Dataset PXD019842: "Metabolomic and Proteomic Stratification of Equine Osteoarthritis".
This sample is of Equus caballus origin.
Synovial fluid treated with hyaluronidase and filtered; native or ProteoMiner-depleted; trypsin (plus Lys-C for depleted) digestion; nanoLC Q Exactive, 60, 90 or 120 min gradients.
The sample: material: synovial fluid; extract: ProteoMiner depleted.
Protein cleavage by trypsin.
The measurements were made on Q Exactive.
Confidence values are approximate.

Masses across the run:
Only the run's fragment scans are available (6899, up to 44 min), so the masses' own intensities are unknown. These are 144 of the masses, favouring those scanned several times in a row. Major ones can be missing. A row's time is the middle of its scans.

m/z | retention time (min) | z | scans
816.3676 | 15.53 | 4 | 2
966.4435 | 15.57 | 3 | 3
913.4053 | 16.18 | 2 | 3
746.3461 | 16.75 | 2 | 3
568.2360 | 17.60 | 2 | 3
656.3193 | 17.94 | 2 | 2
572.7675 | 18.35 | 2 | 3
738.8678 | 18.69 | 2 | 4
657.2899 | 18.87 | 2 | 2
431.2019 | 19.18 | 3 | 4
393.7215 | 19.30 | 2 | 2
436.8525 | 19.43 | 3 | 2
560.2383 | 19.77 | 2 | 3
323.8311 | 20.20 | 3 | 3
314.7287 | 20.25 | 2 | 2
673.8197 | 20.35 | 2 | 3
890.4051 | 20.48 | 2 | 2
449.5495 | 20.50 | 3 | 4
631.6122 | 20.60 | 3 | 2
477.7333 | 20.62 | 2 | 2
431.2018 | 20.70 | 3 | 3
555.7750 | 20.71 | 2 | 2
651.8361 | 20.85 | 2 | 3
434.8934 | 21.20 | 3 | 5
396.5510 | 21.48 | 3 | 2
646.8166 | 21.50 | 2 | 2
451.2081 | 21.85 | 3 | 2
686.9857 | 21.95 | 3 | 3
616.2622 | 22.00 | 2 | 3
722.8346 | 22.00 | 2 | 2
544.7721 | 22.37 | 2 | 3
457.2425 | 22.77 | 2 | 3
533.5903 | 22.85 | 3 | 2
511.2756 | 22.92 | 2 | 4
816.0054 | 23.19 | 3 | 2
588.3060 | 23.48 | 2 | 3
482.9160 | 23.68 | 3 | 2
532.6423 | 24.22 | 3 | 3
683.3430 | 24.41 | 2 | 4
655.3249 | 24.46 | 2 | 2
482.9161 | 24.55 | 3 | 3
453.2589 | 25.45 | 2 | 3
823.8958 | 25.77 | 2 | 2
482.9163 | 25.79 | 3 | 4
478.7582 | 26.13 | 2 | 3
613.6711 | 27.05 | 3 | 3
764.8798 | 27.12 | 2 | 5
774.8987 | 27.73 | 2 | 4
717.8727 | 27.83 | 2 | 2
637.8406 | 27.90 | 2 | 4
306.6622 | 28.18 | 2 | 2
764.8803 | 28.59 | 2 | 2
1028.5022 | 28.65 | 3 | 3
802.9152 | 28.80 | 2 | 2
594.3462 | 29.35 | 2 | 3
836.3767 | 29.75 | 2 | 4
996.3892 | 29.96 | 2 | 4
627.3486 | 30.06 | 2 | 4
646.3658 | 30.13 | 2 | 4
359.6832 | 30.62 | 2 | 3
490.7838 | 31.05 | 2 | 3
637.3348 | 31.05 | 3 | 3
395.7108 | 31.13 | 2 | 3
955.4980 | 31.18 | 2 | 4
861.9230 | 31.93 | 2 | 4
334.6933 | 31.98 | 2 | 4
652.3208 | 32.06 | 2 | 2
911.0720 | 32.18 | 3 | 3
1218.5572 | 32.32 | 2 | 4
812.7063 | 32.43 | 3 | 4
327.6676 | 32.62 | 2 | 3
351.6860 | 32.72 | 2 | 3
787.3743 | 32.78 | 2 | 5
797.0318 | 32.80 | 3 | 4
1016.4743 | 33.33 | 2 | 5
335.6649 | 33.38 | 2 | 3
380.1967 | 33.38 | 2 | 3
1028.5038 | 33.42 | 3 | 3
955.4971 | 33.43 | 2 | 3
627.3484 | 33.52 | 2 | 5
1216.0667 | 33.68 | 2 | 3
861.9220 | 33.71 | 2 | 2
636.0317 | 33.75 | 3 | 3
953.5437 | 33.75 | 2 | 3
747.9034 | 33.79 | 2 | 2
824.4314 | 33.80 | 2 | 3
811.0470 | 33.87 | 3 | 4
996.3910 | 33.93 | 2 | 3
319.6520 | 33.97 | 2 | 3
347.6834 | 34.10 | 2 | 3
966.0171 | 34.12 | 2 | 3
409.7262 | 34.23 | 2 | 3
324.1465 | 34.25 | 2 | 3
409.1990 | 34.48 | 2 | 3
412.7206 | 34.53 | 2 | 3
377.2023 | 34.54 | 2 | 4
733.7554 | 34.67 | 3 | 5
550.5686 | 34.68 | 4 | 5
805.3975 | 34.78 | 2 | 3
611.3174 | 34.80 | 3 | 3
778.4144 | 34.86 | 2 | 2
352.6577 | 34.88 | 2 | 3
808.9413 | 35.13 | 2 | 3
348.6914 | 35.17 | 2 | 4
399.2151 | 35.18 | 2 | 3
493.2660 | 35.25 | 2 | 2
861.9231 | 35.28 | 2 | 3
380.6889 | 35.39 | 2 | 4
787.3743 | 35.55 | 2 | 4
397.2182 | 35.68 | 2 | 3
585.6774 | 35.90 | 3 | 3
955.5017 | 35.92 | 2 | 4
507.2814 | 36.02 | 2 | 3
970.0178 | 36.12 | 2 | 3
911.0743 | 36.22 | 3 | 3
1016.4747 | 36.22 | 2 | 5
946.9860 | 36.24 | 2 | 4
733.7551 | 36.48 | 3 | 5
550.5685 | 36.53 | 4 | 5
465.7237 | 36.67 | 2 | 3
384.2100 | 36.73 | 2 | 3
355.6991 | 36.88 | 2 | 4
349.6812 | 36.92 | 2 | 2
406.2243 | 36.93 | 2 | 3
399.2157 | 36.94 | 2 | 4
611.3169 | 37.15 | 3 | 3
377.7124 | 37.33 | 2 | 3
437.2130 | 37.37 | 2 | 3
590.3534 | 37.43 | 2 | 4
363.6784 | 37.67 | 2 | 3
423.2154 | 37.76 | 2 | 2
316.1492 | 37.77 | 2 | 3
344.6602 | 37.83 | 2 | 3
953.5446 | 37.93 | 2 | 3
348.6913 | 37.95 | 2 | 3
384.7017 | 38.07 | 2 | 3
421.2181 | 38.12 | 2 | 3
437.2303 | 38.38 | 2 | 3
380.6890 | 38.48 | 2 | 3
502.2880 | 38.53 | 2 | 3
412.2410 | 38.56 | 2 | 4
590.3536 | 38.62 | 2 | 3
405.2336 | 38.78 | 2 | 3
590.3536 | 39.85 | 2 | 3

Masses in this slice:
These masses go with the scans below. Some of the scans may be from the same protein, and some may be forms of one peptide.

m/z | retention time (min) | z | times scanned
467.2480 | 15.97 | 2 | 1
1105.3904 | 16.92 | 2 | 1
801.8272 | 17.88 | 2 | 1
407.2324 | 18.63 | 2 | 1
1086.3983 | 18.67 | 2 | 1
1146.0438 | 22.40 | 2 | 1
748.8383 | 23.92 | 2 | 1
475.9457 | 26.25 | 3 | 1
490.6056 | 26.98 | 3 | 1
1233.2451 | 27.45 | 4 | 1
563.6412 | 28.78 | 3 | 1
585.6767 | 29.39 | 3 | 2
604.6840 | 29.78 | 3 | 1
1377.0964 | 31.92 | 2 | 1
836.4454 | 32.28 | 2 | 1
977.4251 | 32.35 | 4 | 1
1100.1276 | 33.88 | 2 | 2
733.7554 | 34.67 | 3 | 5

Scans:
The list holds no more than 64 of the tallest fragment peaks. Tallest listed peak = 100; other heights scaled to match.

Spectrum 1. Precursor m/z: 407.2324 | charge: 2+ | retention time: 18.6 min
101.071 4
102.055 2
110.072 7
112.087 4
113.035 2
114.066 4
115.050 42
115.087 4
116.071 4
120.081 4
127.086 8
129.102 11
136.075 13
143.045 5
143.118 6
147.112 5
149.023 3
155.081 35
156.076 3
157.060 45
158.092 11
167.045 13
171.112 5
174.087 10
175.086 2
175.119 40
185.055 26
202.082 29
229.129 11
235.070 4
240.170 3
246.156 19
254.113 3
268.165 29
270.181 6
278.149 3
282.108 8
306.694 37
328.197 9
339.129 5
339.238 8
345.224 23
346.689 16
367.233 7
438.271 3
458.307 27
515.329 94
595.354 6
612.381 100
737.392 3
Proposed peptides:
1. GGSPVLGAR: 98%
Source protein: Kin of IRRE-like protein 2 (KIRREL2, A0A3Q2KS42)
Peak assignments: y(6) = 612.381 | y(5) = 515.329 | b(2) = 115.050 | y(1) = 175.119 | y(6)++ = 306.694 | b(3) = 202.082 | y(2) = 246.156 | y(2)-NH3 = 229.129 | y(1)-NH3 = 158.092 | a(3) = 174.087 | internal PVLG = 367.233 | internal VLG = 270.181 | internal LG-CO = 143.118 | y(6)-NH3 = 595.354 | internal LG = 171.112 | R-NH3 immonium = 112.087 | internal PVLGA = 438.271

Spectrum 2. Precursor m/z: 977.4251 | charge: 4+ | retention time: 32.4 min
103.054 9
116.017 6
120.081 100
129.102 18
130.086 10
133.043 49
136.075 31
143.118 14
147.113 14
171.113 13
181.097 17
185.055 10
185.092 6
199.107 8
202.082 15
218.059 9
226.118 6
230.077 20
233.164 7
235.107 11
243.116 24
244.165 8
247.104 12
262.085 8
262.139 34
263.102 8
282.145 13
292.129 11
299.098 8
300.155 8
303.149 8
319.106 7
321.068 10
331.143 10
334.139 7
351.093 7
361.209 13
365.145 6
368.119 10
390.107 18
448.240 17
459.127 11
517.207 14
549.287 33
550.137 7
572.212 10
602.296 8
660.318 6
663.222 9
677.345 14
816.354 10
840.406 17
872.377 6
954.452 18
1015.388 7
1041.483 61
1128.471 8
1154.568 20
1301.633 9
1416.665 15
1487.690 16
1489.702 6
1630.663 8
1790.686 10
Proposed peptides:
1. DNC(+57.02)C(+57.02)ILDERFGSYC(+57.02)PTTC(+57.02)GIADFLSNYQTSVDK: 99%
Source protein: Fibrinogen gamma chain (FGG, F6W2Y1)
Peak assignments: F immonium = 120.081 | y(9) = 1041.483 | C(cam) immonium = 133.043 | y(2) = 262.139 | y(5) = 549.287 | Y immonium = 136.075 | b(2) = 230.077 | y(10) = 1154.568 | b(3) = 390.107 | y(8) = 954.452 | y(1)-H2O = 129.102 | y(4) = 448.240 | internal PT-H2O = 181.097 | y(7) = 840.406 | y(13) = 1487.690 | a(2) = 202.082 | y(12) = 1416.665 | internal PTTC(+57.02)G = 517.207 | y(6) = 677.345 | y(1) = 147.113 | internal GI-CO = 143.118 | internal GI = 171.113 | y(3) = 361.209 | internal PTT-H2O = 282.145 | internal YQ = 292.129 | internal DF-CO = 235.107 | internal C(+57.02)GI = 331.143 | b(14) = 1790.686 | y(1)-NH3 = 130.086 | internal C(+57.02)C(+57.02) = 321.068 | internal C(+57.02)G = 218.059 | b(5) = 663.222 | y(11) = 1301.633 | internal PTT = 300.155 | internal DF = 263.102 | internal PT = 199.107 | b(13) = 1630.663 | internal TC(+57.02) = 262.085 | b(4) = 550.137 | internal ADF = 334.139 | internal TC(+57.02)G = 319.106 | y(6)-NH3 = 660.318 | internal SNY = 365.145

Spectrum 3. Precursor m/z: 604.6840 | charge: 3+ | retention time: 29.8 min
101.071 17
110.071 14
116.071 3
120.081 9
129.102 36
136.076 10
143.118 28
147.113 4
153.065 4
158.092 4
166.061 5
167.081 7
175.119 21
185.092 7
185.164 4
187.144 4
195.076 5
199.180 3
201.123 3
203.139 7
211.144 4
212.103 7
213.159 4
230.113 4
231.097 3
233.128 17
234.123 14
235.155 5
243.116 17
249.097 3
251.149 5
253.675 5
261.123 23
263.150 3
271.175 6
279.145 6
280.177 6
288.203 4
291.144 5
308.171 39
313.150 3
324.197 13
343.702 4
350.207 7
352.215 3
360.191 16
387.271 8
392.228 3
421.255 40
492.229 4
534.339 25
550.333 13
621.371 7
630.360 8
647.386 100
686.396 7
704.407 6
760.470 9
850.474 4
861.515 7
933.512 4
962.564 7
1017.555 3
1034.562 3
Proposed peptides:
1. (+57.02)-IHLISTQTTIPYVLR: 65%
2. IH(+57.02)LISTQTTIPYVLR: 10%
Positional isomers that this scan does not fully resolve.
Source protein: Fibrinogen gamma chain (FGG, F6W2Y1), if the peptide is right
Peak assignments (first sequence): y(5) = 647.386 | b(3) = 421.255 | b(2) = 308.171 | a(1) = 143.118 | b(4) = 534.339 | internal PY = 261.123 | y(1) = 175.119 | Q immonium = 101.071 | internal PY-CO = 233.128 | internal PYV = 360.191 | H immonium = 110.071 | y(4) = 550.333 | y(5)++ = 324.197 | Y immonium = 136.076 | y(6) = 760.470 | y(3) = 387.271 | y(5)-NH3 = 630.360 | y(7) = 861.515 | b(5) = 621.371 | internal TQ-H2O = 212.103 | y(8) = 962.564 | y(2)-NH3 = 271.175 | b(6)-H2O = 704.407 | a(2) = 280.177 | internal HL = 251.149 | b(7) = 850.474 | internal VL = 213.159 | internal IP = 211.144 | b(8)-H2O = 933.512 | internal VL-CO = 185.164 | internal TQ = 230.113 | y(1)-NH3 = 158.092 | y(2) = 288.203 | b(9)-H2O = 1034.562 | internal IS = 201.123

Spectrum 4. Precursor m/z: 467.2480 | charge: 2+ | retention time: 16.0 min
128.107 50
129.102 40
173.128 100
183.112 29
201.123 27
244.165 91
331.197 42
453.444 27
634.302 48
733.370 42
Proposed peptides:
1. VTVTSDSPK: 99%
Source protein: Solute carrier family 37 member 4 (SLC37A4, A0A3Q2H0G8)
Peak assignments: a(2) = 173.128 | y(2) = 244.165 | y(6) = 634.302 | y(3) = 331.197 | y(7) = 733.370 | y(1)-H2O = 129.102 | b(2)-H2O = 183.112 | b(2) = 201.123

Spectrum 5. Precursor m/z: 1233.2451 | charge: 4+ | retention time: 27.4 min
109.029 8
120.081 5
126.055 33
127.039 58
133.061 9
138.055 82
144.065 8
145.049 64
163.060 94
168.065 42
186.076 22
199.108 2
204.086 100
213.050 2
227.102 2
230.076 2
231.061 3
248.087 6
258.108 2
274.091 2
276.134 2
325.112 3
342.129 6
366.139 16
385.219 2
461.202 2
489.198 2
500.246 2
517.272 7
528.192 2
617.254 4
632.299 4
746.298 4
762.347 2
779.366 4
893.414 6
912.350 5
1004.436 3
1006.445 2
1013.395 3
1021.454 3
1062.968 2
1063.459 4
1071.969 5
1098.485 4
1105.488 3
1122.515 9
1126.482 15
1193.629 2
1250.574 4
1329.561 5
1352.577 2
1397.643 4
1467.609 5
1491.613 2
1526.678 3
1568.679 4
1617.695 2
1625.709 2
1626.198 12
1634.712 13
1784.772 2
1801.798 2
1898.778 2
Proposed peptides: unassigned

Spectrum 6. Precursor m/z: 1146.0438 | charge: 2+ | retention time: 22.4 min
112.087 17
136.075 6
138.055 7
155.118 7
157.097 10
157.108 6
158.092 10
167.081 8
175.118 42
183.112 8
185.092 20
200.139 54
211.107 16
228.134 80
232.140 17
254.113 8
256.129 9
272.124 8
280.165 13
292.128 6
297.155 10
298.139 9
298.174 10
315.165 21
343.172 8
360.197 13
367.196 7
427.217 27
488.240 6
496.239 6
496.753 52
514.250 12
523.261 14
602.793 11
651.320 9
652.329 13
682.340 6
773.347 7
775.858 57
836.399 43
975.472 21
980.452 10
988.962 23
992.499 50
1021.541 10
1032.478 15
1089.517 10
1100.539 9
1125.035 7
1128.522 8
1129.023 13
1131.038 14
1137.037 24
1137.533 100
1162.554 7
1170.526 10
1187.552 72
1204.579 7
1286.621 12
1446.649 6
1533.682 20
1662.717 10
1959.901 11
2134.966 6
Proposed peptides:
1. NLSPSLESC(+57.02)VPDRGQQYQGR: 99%
Source protein: Prothrombin (F2, F7BFJ1)
Peak assignments: parent-NH3++ = 1137.533 | b(2) = 228.134 | y(10)-NH3 = 1187.552 | y(13)++ = 775.858 | a(2) = 200.139 | y(8) = 992.499 | y(7) = 836.399 | y(1) = 175.118 | internal PSLE = 427.217 | parent-H2O++ = 1137.037 | y(17)++ = 988.962 | b(3) = 315.165 | y(8)-NH3 = 975.472 | y(13)-NH3 = 1533.682 | internal SP = 185.092 | y(2) = 232.140 | R-NH3 immonium = 112.087 | b(2)-NH3 = 211.107 | y(18)++ = 1032.478 | y(4) = 523.261 | internal LSP-H2O = 280.165 | y(11)++ = 652.329 | y(3) = 360.197 | internal PSLES = 514.250 | y(11)-NH3 = 1286.621 | y(10)++ = 602.793 | y(17)-NH3 = 1959.901 | y(17)-NH3++ = 980.452 | b(3)-H2O = 297.155 | y(9)-H2O = 1089.517 | internal LSP = 298.174 | y(14)-NH3 = 1662.717 | y(1)-NH3 = 158.092 | internal SP-CO = 157.097 | b(3)-NH3 = 298.139 | y(5) = 651.320 | internal SPS = 272.124 | internal SP-H2O = 167.081 | y(3)-NH3 = 343.172 | internal SPS-H2O = 254.113 | y(10) = 1204.579 | y(1)-H2O = 157.108 | Y immonium = 136.075 | internal QY = 292.128 | y(12)-NH3 = 1446.649

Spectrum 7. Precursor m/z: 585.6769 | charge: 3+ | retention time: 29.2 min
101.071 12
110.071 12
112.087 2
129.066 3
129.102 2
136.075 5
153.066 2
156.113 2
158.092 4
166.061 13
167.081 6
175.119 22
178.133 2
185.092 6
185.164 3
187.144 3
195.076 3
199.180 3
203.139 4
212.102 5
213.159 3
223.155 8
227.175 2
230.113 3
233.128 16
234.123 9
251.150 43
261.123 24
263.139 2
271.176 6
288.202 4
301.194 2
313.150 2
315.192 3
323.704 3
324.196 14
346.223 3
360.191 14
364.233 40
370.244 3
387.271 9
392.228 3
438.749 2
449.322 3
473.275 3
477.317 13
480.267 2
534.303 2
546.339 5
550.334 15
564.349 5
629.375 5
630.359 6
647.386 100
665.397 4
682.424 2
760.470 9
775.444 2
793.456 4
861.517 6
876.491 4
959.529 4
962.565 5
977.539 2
Proposed peptides:
1. IHLISTQTTIPYVLR: 99%
Source protein: Fibrinogen gamma chain (FGG, F6W2Y1)
Peak assignments: y(5) = 647.386 | b(2) = 251.150 | b(3) = 364.233 | internal PY = 261.123 | y(1) = 175.119 | internal PY-CO = 233.128 | y(4) = 550.334 | internal PYV = 360.191 | y(5)++ = 324.196 | b(4) = 477.317 | Q immonium = 101.071 | H immonium = 110.071 | y(6) = 760.470 | y(3) = 387.271 | a(2) = 223.155 | y(7) = 861.517 | y(5)-NH3 = 630.359 | y(2)-NH3 = 271.176 | b(5)-H2O = 546.339 | b(5) = 564.349 | y(8) = 962.565 | Y immonium = 136.075 | internal TQ-H2O = 212.102 | y(2) = 288.202 | b(6) = 665.397 | b(8)-H2O = 876.491 | y(1)-NH3 = 158.092 | b(7) = 793.456 | y(3)-NH3 = 370.244 | b(3)-H2O = 346.223 | internal TQ = 230.113 | internal LI-CO = 199.180 | a(4) = 449.322 | y(8)-NH3++ = 473.275 | internal VL-CO = 185.164 | internal VL = 213.159 | b(9)-H2O = 977.539 | internal LI = 227.175 | b(8)-H2O++ = 438.749 | b(7)-H2O = 775.444 | internal YV = 263.139 | R-NH3 immonium = 112.087

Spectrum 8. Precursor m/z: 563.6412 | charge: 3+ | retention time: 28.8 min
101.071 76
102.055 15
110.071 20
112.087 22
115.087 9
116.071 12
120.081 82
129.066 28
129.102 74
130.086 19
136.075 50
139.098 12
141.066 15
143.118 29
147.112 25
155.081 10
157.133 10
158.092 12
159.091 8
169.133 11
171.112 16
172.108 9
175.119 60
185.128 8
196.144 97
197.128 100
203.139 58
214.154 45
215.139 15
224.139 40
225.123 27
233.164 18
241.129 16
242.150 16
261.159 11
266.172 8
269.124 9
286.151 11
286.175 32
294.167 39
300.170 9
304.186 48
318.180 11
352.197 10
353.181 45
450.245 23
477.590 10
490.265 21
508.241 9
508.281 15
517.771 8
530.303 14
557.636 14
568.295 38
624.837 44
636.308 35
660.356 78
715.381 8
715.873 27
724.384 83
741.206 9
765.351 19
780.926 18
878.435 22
Proposed peptides:
1. QLQALTRLEGEFQR: 99%
Source protein: Extracellular matrix protein 1 (ECM1, F6QYS3)
Peak assignments: internal LT-H2O = 197.128 | y(12)++ = 724.384 | F immonium = 120.081 | y(11)++ = 660.356 | a(1) = 101.071 | y(1) = 175.119 | b(3)-NH3 = 353.181 | a(2) = 214.154 | y(10)++ = 624.837 | b(2)-H2O = 224.139 | y(9)++ = 568.295 | y(5) = 636.308 | internal ALT = 286.175 | y(12)-NH3++ = 715.873 | b(2)-NH3 = 225.123 | y(3) = 450.245 | y(7) = 878.435 | R-NH3 immonium = 112.087 | y(6) = 765.351 | y(13)++ = 780.926 | b(2) = 242.150 | E immonium = 102.055 | internal LT = 215.139 | parent-H2O+++ = 557.636 | y(1)-NH3 = 158.092 | y(2)-NH3 = 286.151 | b(3)-H2O = 352.197 | internal AL-CO = 157.133 | internal AL = 185.128 | y(8)++ = 517.771 | y(12)-H2O++ = 715.381

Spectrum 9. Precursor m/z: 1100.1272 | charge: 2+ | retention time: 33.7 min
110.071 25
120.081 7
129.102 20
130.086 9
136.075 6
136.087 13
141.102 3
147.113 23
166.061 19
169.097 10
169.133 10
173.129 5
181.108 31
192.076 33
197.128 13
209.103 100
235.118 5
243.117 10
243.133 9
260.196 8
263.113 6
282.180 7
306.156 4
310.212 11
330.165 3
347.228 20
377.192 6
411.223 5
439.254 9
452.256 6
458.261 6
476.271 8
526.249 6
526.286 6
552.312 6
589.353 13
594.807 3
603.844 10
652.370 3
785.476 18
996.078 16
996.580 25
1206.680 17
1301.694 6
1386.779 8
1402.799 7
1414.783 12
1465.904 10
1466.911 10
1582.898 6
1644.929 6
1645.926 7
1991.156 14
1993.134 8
Proposed peptides:
1. AHPALEDLRQGLLPVLESLK: 99%
Source protein: Apolipoprotein A-I (APOA1, A0A9L0RR06)
Peak assignments: b(2) = 209.103 | a(2) = 181.108 | y(18)++ isotope = 996.580 | H immonium = 110.071 | y(1) = 147.113 | y(1)-H2O = 129.102 | y(3) = 347.228 | y(7) = 785.476 | y(18)++ = 996.078 | y(18) = 1991.156 | y(5) = 589.353 | internal PV = 197.128 | b(13) = 1414.783 | internal LPV = 310.212 | y(13) isotope = 1466.911 | y(13) = 1465.904 | internal PV-CO = 169.133 | internal PA = 169.097 | y(1)-NH3 = 130.086 | internal PVLE = 439.254 | internal LE = 243.133 | a(13) = 1386.779 | y(2) = 260.196 | y(4) = 476.271 | internal PAL = 282.180 | b(12) = 1301.694 | b(4) = 377.192 | y(4)-H2O = 458.261 | internal PVLES = 526.286 | internal PALED = 526.249 | internal HP = 235.118 | internal PALE = 411.223 | b(3) = 306.156 | b(11)++ = 594.807 | internal PA-CO = 141.102 | internal LES = 330.165

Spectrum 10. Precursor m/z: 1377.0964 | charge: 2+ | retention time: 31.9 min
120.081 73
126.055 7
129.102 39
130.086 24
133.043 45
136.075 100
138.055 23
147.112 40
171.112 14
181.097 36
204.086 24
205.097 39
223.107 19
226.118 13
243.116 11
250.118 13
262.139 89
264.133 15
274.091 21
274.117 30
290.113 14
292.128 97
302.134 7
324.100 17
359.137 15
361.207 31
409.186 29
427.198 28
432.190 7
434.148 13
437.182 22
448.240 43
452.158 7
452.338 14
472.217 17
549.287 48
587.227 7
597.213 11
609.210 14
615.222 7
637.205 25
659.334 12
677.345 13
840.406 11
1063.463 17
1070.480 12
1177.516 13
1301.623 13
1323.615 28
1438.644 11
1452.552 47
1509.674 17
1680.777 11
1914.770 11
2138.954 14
Compared with scan 2, this peptide measures about 1153.49 Da lighter. Recurring here: that scan's y(1), y(2), y(3), y(4), y(5), y(6), y(7) and y(11).
Proposed peptides:
1. FGSYC(+57.02)PTTC(+57.02)GIADFLSNYQTSVDK and a sodium ion in place of a proton (+21.982 Da), position not fixed by the fragments: 90%
Source protein: Fibrinogen gamma chain (FGG, F6W2Y1)
Peak assignments: Y immonium = 136.075 | b(3) = 292.128 | y(2) = 262.139 | F immonium = 120.081 | y(5) = 549.287 | b(13) = 1452.552 | C(cam) immonium = 133.043 | y(4) = 448.240 | y(1) = 147.112 | b(2) = 205.097 | y(1)-H2O = 129.102 | y(3) = 361.207 | b(3)-H2O = 274.117 | y(1)-NH3 = 130.086 | b(4)-H2O = 437.182 | internal YC(+57.02) = 324.100 | y(13) = 1509.674 | a(3) = 264.133 | internal C(+57.02)PT = 359.137 | y(19) = 2138.954 | internal GI = 171.112 | y(6) = 677.345 | y(11) = 1301.623 | y(6)-H2O = 659.334 | y(12) = 1438.644 | b(5)-H2O = 597.213 | y(7) = 840.406 | internal TC(+57.02)GI = 432.190 | b(5) = 615.222 | a(5) = 587.227 | internal SVD = 302.134

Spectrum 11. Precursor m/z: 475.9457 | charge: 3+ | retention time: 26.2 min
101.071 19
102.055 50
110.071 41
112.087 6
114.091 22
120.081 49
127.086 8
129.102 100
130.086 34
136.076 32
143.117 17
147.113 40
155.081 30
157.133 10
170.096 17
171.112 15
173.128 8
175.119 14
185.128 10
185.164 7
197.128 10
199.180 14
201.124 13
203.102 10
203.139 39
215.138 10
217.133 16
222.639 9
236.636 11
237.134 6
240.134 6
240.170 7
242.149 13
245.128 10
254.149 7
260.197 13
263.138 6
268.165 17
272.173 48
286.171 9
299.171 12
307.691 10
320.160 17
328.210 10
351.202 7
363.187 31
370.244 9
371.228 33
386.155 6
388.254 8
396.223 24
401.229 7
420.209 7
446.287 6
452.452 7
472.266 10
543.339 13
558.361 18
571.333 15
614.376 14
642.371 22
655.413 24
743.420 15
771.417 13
Proposed peptides:
1. PFRAVAEPGIQLK: 99%
Source protein: Thrombospondin-4 (THBS4, F7E0P3)
Peak assignments: y(1)-H2O = 129.102 | E immonium = 102.055 | F immonium = 120.081 | y(1) = 147.113 | y(1)-NH3 = 130.086 | y(3)-NH3 = 371.228 | y(6) = 655.413 | internal PGIQ = 396.223 | b(6) = 642.371 | Q immonium = 101.071 | y(5) = 558.361 | internal PGI = 268.165 | a(2) = 217.133 | a(7) = 743.420 | b(5) = 571.333 | a(6) = 614.376 | a(5) = 543.339 | b(7) = 771.417 | y(2) = 260.197 | internal AVA = 242.149 | internal GIQ = 299.171 | b(4)++ = 236.636 | y(6)++ = 328.210 | b(2) = 245.128 | b(4) = 472.266 | b(5)++ = 286.171 | y(3)-H2O = 370.244 | y(3) = 388.254 | b(3) = 401.229 | R-NH3 immonium = 112.087

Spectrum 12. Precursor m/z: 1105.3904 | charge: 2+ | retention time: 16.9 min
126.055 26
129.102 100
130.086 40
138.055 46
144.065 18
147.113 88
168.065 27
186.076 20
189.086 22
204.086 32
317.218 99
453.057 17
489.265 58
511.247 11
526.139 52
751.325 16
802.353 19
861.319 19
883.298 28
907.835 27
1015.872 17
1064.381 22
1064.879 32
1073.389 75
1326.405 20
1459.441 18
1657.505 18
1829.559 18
Proposed peptides:
1. DTDGDGKGDAC(+57.02)DDDM(+15.99)DGDGIK, carrying a sodium ion in place of a proton (+21.982 Da) at an undetermined site: 40%
Source protein: Thrombospondin-4 (THBS4, F7E0P3), if the peptide is right
Peak assignments: y(1)-H2O = 129.102 | y(3) = 317.218 | y(1) = 147.113 | parent-CH4SO++ = 1073.389 | y(5) = 489.265 | b(5) = 526.139 | y(1)-NH3 = 130.086 | b(9) = 883.298 | b(13)-H2O = 1326.405 | y(8)-CH4SO = 802.353 | b(18)-CH4SO = 1829.559 | b(16)-CH4SO = 1657.505 | b(14) = 1459.441 | y(7) = 751.325

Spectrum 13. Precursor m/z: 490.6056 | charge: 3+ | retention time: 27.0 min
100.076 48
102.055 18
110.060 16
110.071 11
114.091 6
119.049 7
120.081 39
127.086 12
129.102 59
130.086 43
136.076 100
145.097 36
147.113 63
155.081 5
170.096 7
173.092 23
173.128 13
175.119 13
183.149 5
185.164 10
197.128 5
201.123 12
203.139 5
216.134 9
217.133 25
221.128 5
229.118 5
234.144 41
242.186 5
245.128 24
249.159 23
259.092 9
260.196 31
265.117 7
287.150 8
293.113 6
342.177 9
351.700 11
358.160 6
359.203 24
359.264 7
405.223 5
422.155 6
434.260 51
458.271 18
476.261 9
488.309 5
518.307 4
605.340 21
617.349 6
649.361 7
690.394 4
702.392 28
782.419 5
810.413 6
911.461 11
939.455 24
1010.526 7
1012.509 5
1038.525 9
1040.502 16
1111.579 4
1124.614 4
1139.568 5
Proposed peptides:
1. ATFRLTYEEVLK: 99%
Source protein: Inter-alpha-trypsin inhibitor heavy chain H1 (ITIH1, A0A9L0S1S1)
Peak assignments: Y immonium = 136.076 | y(1) = 147.113 | y(1)-H2O = 129.102 | y(1)-NH3 = 130.086 | F immonium = 120.081 | a(2) = 145.097 | y(2) = 260.196 | b(2) = 173.092 | E immonium = 102.055 | b(4) = 476.261 | y(3) = 359.264 | y(10)++ = 649.361 | internal YEE = 422.155 | y(5) = 617.349 | internal EEV = 358.160 | y(4) = 488.309 | b(2)-H2O = 155.081 | y(2)-H2O = 242.186 | internal TFR = 405.223 | internal TFRL = 518.307 | b(6) = 690.394
Likely interfering peptide: YLPFVPSR (2+), giving y(1) = 175.119 | y(3) = 359.203 | y(4) = 458.271 | y(5) = 605.340 | y(6) = 702.392

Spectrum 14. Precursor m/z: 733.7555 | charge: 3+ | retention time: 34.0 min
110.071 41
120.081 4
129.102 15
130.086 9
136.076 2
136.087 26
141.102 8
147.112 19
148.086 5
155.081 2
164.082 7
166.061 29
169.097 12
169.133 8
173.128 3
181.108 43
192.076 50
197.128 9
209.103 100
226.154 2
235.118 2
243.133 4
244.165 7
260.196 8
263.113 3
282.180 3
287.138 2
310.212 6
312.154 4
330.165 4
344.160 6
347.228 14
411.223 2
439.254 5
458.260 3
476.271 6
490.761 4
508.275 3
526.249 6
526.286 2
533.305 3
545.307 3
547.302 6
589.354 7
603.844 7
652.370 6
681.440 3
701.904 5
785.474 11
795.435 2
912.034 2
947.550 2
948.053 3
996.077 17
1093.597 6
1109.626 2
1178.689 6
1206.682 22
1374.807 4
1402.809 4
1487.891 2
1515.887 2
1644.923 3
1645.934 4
The same neutral mass as scan 9, in a different charge state and at about the same time. Recurring here: scan 9's b(2), y(1), y(2), y(3), y(4), y(5), y(7) and y(18)++.
Proposed peptides:
1. AHPALEDLRQGLLPVLESLK: 90%
Source protein: Apolipoprotein A-I (APOA1, A0A9L0RR06)
Peak assignments: b(2) = 209.103 | a(2) = 181.108 | H immonium = 110.071 | y(1) = 147.112 | y(18)++ = 996.077 | y(1)-H2O = 129.102 | y(3) = 347.228 | internal PA = 169.097 | y(7) = 785.474 | y(1)-NH3 = 130.086 | internal PV = 197.128 | internal PV-CO = 169.133 | y(2) = 260.196 | internal PA-CO = 141.102 | y(5) = 589.354 | y(4) = 476.271 | internal LPV = 310.212 | internal PALED = 526.249 | internal PVLE = 439.254 | internal LE = 243.133 | internal LES = 330.165 | internal LES-H2O = 312.154 | y(17)++ isotope = 948.053 | y(4)-H2O = 458.260 | internal PAL = 282.180 | internal PVLES = 526.286 | internal HP = 235.118 | y(16)++ = 912.034 | y(17)++ = 947.550 | internal PALE = 411.223

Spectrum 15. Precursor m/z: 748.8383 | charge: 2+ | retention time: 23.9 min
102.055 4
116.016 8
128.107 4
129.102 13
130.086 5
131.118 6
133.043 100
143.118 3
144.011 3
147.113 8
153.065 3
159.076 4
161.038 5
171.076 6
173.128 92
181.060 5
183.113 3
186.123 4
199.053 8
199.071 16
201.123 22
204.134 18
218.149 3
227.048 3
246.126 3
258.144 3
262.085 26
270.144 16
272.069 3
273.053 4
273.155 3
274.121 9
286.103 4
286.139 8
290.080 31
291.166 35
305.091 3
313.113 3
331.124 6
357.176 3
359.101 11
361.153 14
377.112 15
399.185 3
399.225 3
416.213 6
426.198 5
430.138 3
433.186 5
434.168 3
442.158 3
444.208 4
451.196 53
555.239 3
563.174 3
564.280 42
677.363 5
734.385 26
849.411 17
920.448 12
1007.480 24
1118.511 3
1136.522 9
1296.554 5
Proposed peptides:
1. SLC(+57.02)ESADGILC(+57.02)SGK: 99%
Source protein: Integrin beta-like protein 1 (ITGBL1, A0A9L0SZM1)
Peak assignments: C(cam) immonium = 133.043 | a(2) = 173.128 | y(4) = 451.196 | y(5) = 564.280 | y(3) = 291.166 | internal C(+57.02)E = 290.080 | internal C(+57.02)E-CO = 262.085 | y(7) = 734.385 | y(10) = 1007.480 | b(2) = 201.123 | y(2) = 204.134 | y(8) = 849.411 | internal C(+57.02)ES = 377.112 | b(3) = 361.153 | y(1)-H2O = 129.102 | y(9) = 920.448 | internal C(+57.02)ES-H2O = 359.101 | y(11) = 1136.522 | internal LC(+57.02) = 274.121 | y(1) = 147.113 | internal DGI = 286.139 | internal SADG = 331.124 | y(1)-NH3 = 130.086 | y(4)-H2O = 433.186 | y(12) = 1296.554 | y(6) = 677.363 | y(2)-H2O = 186.123 | internal SA = 159.076 | E immonium = 102.055 | y(11)-H2O = 1118.511 | internal C(+57.02)E-H2O = 272.069 | internal C(+57.02)SG = 305.091 | internal DGIL = 399.225 | internal ADGI = 357.176 | y(3)-H2O = 273.155 | b(2)-H2O = 183.113 | y(4)-NH3 = 434.168 | internal LC(+57.02)-CO = 246.126

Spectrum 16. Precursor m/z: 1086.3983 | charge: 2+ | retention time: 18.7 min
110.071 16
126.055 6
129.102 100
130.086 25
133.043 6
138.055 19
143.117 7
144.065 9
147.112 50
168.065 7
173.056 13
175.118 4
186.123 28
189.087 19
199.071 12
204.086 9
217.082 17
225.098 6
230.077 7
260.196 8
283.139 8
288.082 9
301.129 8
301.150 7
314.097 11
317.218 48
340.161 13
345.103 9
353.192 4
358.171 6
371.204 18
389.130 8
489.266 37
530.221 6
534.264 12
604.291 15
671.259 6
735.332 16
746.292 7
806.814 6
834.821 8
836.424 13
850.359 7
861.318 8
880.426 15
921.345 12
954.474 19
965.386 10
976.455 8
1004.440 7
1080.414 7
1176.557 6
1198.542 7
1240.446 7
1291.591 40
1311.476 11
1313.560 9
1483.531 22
Proposed peptides:
1. DTDGDGKGDAC(+57.02)DDDMDGDGIK: 99%
Source protein: Thrombospondin-4 (THBS4, F7E0P3)
Peak assignments: y(1)-H2O = 129.102 | y(1) = 147.112 | y(3) = 317.218 | y(5) = 489.266 | internal GK = 186.123 | y(1)-NH3 = 130.086 | y(14) = 1483.531 | a(2) = 189.087 | b(2) = 217.082 | y(7) = 735.332 | y(6) = 604.291 | internal DG = 173.056 | b(2)-H2O = 199.071 | y(12) = 1311.476 | b(3)-H2O = 314.097 | y(9) = 965.386 | internal DGD = 288.082 | internal DGDG = 345.103 | b(9) = 861.318 | y(16)++ = 834.821 | y(2) = 260.196 | b(4) = 389.130 | y(10) = 1080.414 | y(8) = 850.359 | b(8) = 746.292 | y(11) = 1240.446 | internal GDG = 230.077 | internal DGK = 301.150 | internal GDGK = 358.171 | b(7)-H2O = 671.259 | C(cam) immonium = 133.043

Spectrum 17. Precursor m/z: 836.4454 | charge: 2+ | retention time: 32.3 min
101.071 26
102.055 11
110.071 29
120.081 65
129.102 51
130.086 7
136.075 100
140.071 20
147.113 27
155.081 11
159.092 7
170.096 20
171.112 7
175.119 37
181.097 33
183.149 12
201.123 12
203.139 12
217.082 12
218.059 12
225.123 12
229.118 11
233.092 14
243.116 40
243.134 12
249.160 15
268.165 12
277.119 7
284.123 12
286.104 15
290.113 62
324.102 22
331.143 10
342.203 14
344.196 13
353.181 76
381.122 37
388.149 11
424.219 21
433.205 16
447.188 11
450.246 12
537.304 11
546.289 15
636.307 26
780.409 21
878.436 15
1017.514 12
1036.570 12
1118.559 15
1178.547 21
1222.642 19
Against scan 8, this peptide measures about 17.03 Da lighter. Recurring here: that scan's y(1), y(3), y(5) and y(7). Shifted by that mass: scan 8's b(2) to 225.123.
Proposed peptides:
1. (-17.03)-QLQALTRLEGEFQR: 99%
Source protein: Extracellular matrix protein 1 (ECM1, F6QYS3)
Peak assignments: b(3) = 353.181 | F immonium = 120.081 | y(1) = 175.119 | Q immonium = 101.071 | y(5) = 636.307 | b(4) = 424.219 | b(11) = 1222.642 | y(7) = 878.436 | y(9)-NH3 = 1118.559 | b(2) = 225.123 | y(3) = 450.246 | y(8)-NH3 = 1017.514 | b(9) = 1036.570 | E immonium = 102.055 | b(5) = 537.304

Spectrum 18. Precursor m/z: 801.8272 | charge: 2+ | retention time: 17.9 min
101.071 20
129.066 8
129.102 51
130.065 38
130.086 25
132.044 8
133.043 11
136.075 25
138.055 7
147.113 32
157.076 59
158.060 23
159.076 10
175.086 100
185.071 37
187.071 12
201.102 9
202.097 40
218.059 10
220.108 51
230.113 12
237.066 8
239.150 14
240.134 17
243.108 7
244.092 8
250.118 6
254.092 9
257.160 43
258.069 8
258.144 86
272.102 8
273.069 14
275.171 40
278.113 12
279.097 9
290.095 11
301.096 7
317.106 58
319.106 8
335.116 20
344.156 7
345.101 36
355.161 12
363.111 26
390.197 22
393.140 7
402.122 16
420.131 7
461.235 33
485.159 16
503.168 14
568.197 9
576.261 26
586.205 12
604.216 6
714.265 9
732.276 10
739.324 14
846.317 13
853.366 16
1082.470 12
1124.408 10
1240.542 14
Proposed peptides:
1. W(+15.99)C(+57.02)GTTQNYDADQK: 90%
Source protein: Fibronectin (FN1, Q28377)
Peak assignments: a(1) = 175.086 | y(2)-NH3 = 258.144 | y(1)-H2O = 129.102 | y(2)-H2O = 257.160 | y(2) = 275.171 | b(2)-H2O = 345.101 | y(4) = 461.235 | y(1) = 147.113 | b(2) = 363.111 | y(5) = 576.261 | Y immonium = 136.075 | y(1)-NH3 = 130.086 | y(3) = 390.197 | Q immonium = 101.071 | a(2) = 335.116 | y(7) = 853.366 | b(3)-H2O = 402.122 | b(4)-H2O = 503.168 | y(6) = 739.324 | y(11) = 1240.542 | b(7)-H2O = 846.317 | internal NY = 278.113 | internal TQ = 230.113 | y(9) = 1082.470 | internal DA = 187.071 | C(cam) immonium = 133.043 | internal GT = 159.076 | internal C(+57.02)G = 218.059 | b(9)-H2O = 1124.408 | b(6)-H2O = 732.276 | internal YD = 279.097 | internal DQ = 244.092 | internal C(+57.02)GT = 319.106 | internal QN = 243.108 | internal C(+57.02)GT-H2O = 301.096 | internal TQN = 344.156 | b(3) = 420.131 | internal NYD = 393.140 | internal NY-CO = 250.118 | b(5)-H2O = 604.216

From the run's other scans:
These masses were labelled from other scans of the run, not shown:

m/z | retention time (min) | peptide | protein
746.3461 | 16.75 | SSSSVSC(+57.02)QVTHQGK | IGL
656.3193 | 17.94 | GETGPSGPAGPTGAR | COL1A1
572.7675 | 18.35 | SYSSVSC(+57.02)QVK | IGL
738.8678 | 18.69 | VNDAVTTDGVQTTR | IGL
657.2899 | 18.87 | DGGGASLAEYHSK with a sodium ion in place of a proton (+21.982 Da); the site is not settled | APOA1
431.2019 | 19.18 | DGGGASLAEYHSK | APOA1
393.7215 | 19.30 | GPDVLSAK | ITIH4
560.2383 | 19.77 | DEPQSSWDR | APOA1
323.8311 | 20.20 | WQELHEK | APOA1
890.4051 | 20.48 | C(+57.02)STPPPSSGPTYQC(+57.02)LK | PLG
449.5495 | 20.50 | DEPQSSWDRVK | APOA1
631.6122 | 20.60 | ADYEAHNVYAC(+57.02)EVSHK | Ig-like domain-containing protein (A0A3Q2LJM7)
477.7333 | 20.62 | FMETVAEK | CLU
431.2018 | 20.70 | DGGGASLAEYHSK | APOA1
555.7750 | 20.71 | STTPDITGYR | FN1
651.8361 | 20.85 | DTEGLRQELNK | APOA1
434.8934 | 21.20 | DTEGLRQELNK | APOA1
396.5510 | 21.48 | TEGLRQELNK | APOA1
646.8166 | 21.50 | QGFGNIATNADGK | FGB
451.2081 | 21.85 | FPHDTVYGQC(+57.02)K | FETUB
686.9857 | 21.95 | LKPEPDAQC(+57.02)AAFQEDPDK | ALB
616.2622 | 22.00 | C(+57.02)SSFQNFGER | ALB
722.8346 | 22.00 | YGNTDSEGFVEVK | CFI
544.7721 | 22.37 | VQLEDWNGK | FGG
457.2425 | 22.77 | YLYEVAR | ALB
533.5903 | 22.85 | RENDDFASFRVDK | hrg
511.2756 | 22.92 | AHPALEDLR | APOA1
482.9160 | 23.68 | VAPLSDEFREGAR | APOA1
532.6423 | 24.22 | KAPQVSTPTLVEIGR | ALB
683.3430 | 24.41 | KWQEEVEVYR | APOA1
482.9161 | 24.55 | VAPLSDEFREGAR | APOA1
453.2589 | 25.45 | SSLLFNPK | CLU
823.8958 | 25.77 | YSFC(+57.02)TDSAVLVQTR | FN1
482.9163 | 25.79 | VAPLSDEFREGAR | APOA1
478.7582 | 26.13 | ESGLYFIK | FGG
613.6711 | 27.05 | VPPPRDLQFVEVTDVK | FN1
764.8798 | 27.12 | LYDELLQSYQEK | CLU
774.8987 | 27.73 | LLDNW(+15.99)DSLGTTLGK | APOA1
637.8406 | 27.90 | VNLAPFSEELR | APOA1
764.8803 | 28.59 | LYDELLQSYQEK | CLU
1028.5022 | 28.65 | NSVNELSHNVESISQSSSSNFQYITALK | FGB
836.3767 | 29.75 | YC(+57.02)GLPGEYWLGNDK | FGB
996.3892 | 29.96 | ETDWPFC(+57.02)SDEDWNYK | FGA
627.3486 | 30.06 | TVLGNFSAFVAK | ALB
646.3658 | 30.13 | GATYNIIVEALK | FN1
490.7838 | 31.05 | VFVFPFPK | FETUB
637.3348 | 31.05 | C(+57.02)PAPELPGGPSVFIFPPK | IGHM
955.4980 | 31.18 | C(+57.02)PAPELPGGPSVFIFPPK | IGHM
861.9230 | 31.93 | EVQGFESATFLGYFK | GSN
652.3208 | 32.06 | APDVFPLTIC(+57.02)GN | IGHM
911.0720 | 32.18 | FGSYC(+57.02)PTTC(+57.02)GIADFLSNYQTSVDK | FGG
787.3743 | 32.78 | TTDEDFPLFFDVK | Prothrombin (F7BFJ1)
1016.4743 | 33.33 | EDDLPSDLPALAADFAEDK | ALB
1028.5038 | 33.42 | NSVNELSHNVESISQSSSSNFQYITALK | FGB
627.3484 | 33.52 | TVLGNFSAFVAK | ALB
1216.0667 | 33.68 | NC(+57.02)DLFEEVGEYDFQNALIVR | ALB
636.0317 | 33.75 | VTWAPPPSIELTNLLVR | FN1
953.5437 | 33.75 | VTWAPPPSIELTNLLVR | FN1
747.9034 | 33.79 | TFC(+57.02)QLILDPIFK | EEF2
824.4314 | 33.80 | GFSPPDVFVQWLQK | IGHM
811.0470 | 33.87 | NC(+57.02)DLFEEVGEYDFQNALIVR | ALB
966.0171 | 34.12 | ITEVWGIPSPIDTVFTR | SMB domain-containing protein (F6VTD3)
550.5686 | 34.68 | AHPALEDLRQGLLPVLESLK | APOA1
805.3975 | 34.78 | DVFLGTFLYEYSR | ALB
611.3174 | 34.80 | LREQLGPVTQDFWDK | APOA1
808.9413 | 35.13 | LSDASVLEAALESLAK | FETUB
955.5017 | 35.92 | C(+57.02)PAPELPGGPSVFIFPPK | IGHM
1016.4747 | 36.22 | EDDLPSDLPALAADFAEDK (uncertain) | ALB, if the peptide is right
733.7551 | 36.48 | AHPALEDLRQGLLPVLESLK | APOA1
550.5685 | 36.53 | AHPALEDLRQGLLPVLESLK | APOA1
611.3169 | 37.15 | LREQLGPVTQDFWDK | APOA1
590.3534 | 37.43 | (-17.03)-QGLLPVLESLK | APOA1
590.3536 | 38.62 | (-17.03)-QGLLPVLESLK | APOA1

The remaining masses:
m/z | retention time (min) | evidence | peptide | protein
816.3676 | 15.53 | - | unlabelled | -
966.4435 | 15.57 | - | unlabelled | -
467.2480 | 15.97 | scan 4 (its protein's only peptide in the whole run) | VTVTSDSPK | SLC37A4 (rests on one peptide)
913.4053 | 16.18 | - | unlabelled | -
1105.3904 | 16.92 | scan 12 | DTDGDGKGDAC(+57.02)DDDM(+15.99)DGDGIK and a sodium ion in place of a proton (+21.982 Da), position not fixed by the fragments (only a guess) | THBS4, if the peptide is right
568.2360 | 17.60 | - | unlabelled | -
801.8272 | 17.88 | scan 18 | W(+15.99)C(+57.02)GTTQNYDADQK | FN1
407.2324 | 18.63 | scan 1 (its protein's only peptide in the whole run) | GGSPVLGAR | KIRREL2 (rests on one peptide)
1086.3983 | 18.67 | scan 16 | DTDGDGKGDAC(+57.02)DDDMDGDGIK | THBS4
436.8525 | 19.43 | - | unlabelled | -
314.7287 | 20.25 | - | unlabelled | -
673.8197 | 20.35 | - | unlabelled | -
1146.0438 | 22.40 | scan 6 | NLSPSLESC(+57.02)VPDRGQQYQGR | Prothrombin (F7BFJ1)
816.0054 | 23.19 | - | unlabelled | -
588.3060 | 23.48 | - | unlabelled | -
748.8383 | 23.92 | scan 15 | SLC(+57.02)ESADGILC(+57.02)SGK | ITGBL1
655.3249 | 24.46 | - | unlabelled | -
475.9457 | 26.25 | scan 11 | PFRAVAEPGIQLK | THBS4
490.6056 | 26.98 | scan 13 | ATFRLTYEEVLK | ITIH1
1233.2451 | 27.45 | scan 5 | unlabelled | -
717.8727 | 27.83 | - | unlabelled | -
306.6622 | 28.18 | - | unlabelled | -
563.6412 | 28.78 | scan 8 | QLQALTRLEGEFQR | ECM1
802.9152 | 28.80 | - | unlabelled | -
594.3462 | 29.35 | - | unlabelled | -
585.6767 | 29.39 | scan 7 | IHLISTQTTIPYVLR | FGG
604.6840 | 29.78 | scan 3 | (+57.02)-IHLISTQTTIPYVLR (uncertain) | FGG, if the peptide is right
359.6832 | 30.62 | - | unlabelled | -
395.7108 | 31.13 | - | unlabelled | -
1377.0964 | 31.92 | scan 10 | FGSYC(+57.02)PTTC(+57.02)GIADFLSNYQTSVDK with a sodium ion in place of a proton (+21.982 Da) (unlocalised) | FGG
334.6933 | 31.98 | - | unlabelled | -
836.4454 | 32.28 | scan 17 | (-17.03)-QLQALTRLEGEFQR | ECM1
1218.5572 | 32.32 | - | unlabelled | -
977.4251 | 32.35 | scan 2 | DNC(+57.02)C(+57.02)ILDERFGSYC(+57.02)PTTC(+57.02)GIADFLSNYQTSVDK | FGG
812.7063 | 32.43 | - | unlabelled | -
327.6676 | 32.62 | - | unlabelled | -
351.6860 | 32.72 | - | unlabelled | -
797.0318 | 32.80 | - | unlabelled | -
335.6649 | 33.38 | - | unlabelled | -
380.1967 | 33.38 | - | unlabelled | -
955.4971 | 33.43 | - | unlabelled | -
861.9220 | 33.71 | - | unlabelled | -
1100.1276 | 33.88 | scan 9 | AHPALEDLRQGLLPVLESLK | APOA1
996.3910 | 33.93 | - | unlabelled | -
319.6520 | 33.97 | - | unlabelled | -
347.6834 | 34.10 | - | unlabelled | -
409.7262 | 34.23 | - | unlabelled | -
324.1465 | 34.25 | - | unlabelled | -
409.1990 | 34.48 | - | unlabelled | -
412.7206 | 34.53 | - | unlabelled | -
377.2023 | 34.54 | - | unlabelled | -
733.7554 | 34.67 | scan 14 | AHPALEDLRQGLLPVLESLK | APOA1
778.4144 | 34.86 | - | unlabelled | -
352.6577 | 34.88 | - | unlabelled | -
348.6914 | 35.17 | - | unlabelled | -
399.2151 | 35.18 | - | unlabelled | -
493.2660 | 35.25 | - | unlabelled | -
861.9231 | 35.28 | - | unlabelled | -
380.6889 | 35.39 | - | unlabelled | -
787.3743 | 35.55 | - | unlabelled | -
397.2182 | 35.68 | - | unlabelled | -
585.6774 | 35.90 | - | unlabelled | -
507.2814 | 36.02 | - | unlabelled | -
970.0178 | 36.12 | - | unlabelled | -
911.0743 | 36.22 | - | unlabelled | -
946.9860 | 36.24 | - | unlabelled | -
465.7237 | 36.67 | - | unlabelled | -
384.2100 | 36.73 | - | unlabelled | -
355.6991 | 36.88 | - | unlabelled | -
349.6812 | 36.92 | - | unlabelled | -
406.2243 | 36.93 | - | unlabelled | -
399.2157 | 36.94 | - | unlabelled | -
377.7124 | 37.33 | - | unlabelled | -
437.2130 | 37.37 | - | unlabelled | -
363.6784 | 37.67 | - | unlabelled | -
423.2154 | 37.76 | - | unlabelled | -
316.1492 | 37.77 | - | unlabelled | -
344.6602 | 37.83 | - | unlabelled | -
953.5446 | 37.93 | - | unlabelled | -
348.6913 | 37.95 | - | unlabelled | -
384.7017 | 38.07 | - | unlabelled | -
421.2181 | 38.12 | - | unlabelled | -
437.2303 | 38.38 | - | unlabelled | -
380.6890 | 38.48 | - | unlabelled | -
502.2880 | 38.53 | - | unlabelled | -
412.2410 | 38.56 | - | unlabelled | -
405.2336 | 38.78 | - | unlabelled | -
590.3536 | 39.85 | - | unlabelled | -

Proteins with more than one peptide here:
- Scans 2, 7 and 10: 3 peptides of Fibrinogen gamma chain (FGG, F6W2Y1). These scans cover residues 32-64 and 266-280 of its 444 residues. Scan 3 may belong here too.
- Scans 11 and 16: 2 peptides of Thrombospondin-4 (THBS4, F7E0P3). These scans cover residues 556-576 and 825-837 of its 961 residues. Scan 12 may belong here too.